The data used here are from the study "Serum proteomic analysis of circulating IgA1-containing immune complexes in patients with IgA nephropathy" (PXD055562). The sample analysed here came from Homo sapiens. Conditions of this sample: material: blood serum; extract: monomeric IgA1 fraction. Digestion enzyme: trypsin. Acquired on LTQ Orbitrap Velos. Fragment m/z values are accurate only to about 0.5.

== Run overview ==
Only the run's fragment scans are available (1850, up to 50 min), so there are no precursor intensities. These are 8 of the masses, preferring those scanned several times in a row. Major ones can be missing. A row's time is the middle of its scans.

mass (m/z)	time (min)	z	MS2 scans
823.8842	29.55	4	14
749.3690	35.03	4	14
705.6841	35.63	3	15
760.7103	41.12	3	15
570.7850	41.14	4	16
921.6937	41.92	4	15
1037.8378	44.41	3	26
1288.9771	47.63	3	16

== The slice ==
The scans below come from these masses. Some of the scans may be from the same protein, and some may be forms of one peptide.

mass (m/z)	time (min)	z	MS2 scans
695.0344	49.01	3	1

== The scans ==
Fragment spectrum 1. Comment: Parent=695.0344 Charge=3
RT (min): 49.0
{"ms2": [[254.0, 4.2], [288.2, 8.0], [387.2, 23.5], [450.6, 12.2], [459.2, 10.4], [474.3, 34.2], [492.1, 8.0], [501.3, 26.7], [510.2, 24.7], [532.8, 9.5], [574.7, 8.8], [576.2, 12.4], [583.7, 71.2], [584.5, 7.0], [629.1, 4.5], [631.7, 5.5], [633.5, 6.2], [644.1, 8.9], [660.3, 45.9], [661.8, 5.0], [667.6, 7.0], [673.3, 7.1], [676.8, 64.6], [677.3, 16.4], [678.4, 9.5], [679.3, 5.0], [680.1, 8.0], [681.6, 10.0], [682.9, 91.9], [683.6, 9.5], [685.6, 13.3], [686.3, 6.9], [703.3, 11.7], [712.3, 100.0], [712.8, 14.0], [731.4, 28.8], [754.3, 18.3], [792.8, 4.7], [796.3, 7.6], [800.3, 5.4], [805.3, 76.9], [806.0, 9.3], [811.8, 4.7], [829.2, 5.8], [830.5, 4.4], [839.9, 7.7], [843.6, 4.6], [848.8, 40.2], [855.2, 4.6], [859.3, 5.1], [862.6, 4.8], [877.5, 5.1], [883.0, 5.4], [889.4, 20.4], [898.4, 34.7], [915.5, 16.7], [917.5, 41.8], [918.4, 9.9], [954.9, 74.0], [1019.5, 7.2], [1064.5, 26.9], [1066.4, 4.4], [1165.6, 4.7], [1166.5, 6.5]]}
Peak assignments: y2 288.2; y3 387.2; y4 474.3; y5 660.3; y6 731.4; y7 917.5; y7^2+ 459.2; y8 1064.5; y8^2+ 532.8; y9 1165.6; y13^2+ 754.3; y16^2+ 915.5; b2 254.0; b5 576.2; b6 673.3; b10 1019.5; b10^2+ 510.2; b11 1166.5; b12^2+ 676.8; b13^2+ 712.3; b14^2+ 805.3; b15^2+ 848.8; b16^2+ 898.4; b17^2+ 954.9; b8-NH3 800.3; b10-H2O^2+ 501.3; b13-H2O^2+ 703.3; b15-H2O^2+ 839.9; b16-H2O^2+ 889.4; b11^2+ or y9^2+ 583.7
Peptide matches: {"RPPPQPGSTTFWAWSVLR": "99%"}

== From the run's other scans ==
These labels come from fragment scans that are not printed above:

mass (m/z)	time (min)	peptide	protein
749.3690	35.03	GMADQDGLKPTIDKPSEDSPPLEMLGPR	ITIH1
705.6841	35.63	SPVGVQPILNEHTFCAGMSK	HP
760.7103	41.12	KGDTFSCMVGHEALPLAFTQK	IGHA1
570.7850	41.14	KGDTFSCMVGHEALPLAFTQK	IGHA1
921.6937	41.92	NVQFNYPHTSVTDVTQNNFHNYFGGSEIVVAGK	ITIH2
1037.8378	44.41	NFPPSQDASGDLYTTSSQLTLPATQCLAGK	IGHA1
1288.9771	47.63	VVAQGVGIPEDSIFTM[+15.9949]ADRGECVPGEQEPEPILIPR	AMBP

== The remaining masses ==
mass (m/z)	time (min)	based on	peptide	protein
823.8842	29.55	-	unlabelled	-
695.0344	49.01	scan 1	RPPPQPGSTTFWAWSVLR	Immunoglobulin delta heavy chain (P0DOX3)